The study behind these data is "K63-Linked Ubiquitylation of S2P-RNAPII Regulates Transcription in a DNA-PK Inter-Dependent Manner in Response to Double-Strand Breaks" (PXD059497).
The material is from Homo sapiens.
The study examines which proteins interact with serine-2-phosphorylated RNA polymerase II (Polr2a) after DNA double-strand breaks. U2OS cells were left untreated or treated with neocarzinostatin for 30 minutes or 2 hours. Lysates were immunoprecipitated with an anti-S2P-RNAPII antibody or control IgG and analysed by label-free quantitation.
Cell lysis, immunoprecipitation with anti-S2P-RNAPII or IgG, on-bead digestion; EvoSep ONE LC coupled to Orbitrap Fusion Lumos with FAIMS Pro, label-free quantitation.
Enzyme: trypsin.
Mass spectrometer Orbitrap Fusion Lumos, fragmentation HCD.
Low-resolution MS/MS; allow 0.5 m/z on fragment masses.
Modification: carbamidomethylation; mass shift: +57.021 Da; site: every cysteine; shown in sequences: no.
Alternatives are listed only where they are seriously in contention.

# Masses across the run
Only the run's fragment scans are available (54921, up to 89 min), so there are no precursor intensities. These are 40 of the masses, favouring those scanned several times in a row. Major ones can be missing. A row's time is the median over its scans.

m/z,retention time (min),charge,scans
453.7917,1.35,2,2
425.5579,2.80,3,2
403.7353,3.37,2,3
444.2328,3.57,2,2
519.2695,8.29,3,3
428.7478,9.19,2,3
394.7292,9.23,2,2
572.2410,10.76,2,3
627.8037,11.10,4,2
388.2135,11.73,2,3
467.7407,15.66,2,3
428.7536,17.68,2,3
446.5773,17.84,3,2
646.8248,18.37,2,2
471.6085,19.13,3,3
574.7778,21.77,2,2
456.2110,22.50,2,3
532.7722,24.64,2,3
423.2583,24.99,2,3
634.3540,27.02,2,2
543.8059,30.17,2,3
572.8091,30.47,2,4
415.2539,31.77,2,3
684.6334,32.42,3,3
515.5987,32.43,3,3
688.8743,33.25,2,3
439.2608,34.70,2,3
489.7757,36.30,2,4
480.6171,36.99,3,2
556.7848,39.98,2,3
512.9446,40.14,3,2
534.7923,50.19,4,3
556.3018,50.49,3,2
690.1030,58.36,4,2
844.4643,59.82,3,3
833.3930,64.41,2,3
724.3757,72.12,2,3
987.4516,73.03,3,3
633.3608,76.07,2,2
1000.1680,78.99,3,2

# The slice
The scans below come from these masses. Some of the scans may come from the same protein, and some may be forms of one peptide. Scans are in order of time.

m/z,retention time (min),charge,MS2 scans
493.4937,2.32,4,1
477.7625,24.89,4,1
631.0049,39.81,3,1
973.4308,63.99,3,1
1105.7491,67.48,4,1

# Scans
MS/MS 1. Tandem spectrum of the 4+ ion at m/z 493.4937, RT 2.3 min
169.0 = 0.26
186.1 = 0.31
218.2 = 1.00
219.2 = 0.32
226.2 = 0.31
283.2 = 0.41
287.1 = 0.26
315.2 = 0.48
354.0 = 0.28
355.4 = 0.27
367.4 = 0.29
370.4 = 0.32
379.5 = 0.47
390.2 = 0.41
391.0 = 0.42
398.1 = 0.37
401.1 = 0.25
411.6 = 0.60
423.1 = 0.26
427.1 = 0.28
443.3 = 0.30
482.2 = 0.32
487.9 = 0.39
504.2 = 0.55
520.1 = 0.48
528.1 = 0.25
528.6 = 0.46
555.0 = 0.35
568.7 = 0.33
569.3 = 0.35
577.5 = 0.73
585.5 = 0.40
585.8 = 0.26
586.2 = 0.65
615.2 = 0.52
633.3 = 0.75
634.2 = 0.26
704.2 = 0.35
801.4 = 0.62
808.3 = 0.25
Ion assignments: 218.2 y2, 390.2 y4, 504.2 y5, 633.3 y6, 704.2 y7, 801.4 y8, 186.1 b2, 443.3 b9(2+), 586.2 b12(2+), 528.1 b16(3+), 482.2 b5-H2O
Top hit: KGKADAGKEGNNPAENGDAK (near certain, 99%)
Protein: Non-histone chromosomal protein HMG-17 (HMGN2, P05204)

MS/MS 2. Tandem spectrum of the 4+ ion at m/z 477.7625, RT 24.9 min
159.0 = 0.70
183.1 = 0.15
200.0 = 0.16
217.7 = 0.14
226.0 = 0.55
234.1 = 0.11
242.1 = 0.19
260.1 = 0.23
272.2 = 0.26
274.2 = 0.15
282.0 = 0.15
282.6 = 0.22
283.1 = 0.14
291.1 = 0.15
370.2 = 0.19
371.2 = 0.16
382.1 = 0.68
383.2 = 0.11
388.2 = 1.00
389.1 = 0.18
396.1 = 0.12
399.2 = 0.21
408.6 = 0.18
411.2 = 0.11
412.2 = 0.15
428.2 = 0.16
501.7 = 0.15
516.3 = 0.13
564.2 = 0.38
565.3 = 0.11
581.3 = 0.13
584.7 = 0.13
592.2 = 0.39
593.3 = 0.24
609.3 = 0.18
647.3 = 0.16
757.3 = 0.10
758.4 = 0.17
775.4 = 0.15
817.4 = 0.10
Ion assignments: 234.1 y2, 291.1 y3, 388.2 y4, 516.3 y5, 647.3 y6, 775.4 y7, 399.2 b3, 200.0 b3(2+), 609.3 b5, 370.2 y4-H2O, 758.4 y7-NH3, 226.0 b2-NH3, 382.1 b3-NH3, 817.4 b7-NH3, 581.3 a5, 159.0 immonium W, 383.2 b3-NH3 13C, 389.1 y4 13C
Top hit: QNRPIPQWIQMKPGSK (near certain, 99%)
Protein: Ribosomal protein eL39-like 2 (RPL39L, Q96EH5)

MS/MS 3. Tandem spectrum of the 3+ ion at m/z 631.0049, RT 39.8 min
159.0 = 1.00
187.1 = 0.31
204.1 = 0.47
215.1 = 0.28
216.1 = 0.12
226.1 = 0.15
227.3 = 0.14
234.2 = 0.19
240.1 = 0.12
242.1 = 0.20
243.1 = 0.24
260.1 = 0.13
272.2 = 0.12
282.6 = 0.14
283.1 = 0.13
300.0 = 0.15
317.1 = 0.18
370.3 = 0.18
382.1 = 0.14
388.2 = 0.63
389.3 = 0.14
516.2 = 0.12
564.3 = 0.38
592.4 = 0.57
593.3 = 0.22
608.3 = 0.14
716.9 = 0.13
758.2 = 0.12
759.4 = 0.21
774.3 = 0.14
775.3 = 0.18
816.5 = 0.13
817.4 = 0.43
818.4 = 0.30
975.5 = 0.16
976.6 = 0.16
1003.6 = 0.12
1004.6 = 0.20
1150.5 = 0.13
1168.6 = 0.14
Relative to scan 2, the neutral mass is about 17.03 Da lighter. Recurring here: that scan's y2, y4, y5 and y7. Shifted by that mass: scan 2's b3 to 382.1, b5 to 592.4.
Ion assignments: 234.2 y2, 388.2 y4, 516.2 y5, 775.3 y7, 226.1 b2, 382.1 b3, 240.1 b4(2+), 592.4 b5, 817.4 b7, 1003.6 b8, 564.3 a5, 159.0 immonium W, 389.3 y4 13C, 593.3 b5 13C
Top hit: (pyro)-QNRPIPQWIQMKPGSK (near certain, 99%)
Protein: Ribosomal protein eL39-like 2 (RPL39L, Q96EH5)

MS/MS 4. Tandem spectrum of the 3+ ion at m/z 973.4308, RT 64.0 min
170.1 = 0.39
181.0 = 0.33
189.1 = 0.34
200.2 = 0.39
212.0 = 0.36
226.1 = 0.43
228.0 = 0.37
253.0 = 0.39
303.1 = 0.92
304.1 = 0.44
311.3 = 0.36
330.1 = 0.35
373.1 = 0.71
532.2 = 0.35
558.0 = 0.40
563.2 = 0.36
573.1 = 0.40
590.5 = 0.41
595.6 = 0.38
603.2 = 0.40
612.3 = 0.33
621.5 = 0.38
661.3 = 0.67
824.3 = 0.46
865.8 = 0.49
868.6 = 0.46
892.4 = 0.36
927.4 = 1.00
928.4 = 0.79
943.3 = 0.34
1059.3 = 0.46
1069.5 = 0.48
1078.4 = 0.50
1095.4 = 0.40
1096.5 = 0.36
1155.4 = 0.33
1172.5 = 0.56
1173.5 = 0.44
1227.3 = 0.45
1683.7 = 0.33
Ion assignments: nothing assigned
Top hit: no peptide assigned

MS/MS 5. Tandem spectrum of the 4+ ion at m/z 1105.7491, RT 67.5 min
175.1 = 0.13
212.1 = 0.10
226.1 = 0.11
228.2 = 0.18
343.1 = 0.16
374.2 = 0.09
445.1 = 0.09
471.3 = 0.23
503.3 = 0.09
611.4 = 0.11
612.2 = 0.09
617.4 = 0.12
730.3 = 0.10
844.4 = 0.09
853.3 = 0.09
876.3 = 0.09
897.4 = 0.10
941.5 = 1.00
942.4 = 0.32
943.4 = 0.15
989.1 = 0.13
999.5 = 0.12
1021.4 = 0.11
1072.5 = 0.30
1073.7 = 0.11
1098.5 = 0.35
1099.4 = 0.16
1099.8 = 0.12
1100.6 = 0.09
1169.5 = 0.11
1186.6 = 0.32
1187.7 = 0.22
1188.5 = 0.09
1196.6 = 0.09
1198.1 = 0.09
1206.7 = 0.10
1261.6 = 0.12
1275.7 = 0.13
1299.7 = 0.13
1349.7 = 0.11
Ion assignments: nothing assigned
Top hit: not identified

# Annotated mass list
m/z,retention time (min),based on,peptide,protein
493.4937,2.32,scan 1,KGKADAGKEGNNPAENGDAK,HMGN2
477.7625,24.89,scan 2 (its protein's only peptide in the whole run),QNRPIPQWIQMKPGSK,RPL39L (rests on one peptide)
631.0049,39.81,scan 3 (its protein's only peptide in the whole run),(pyro)-QNRPIPQWIQMKPGSK,RPL39L (rests on one peptide)
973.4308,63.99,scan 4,no label,-
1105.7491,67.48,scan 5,no label,-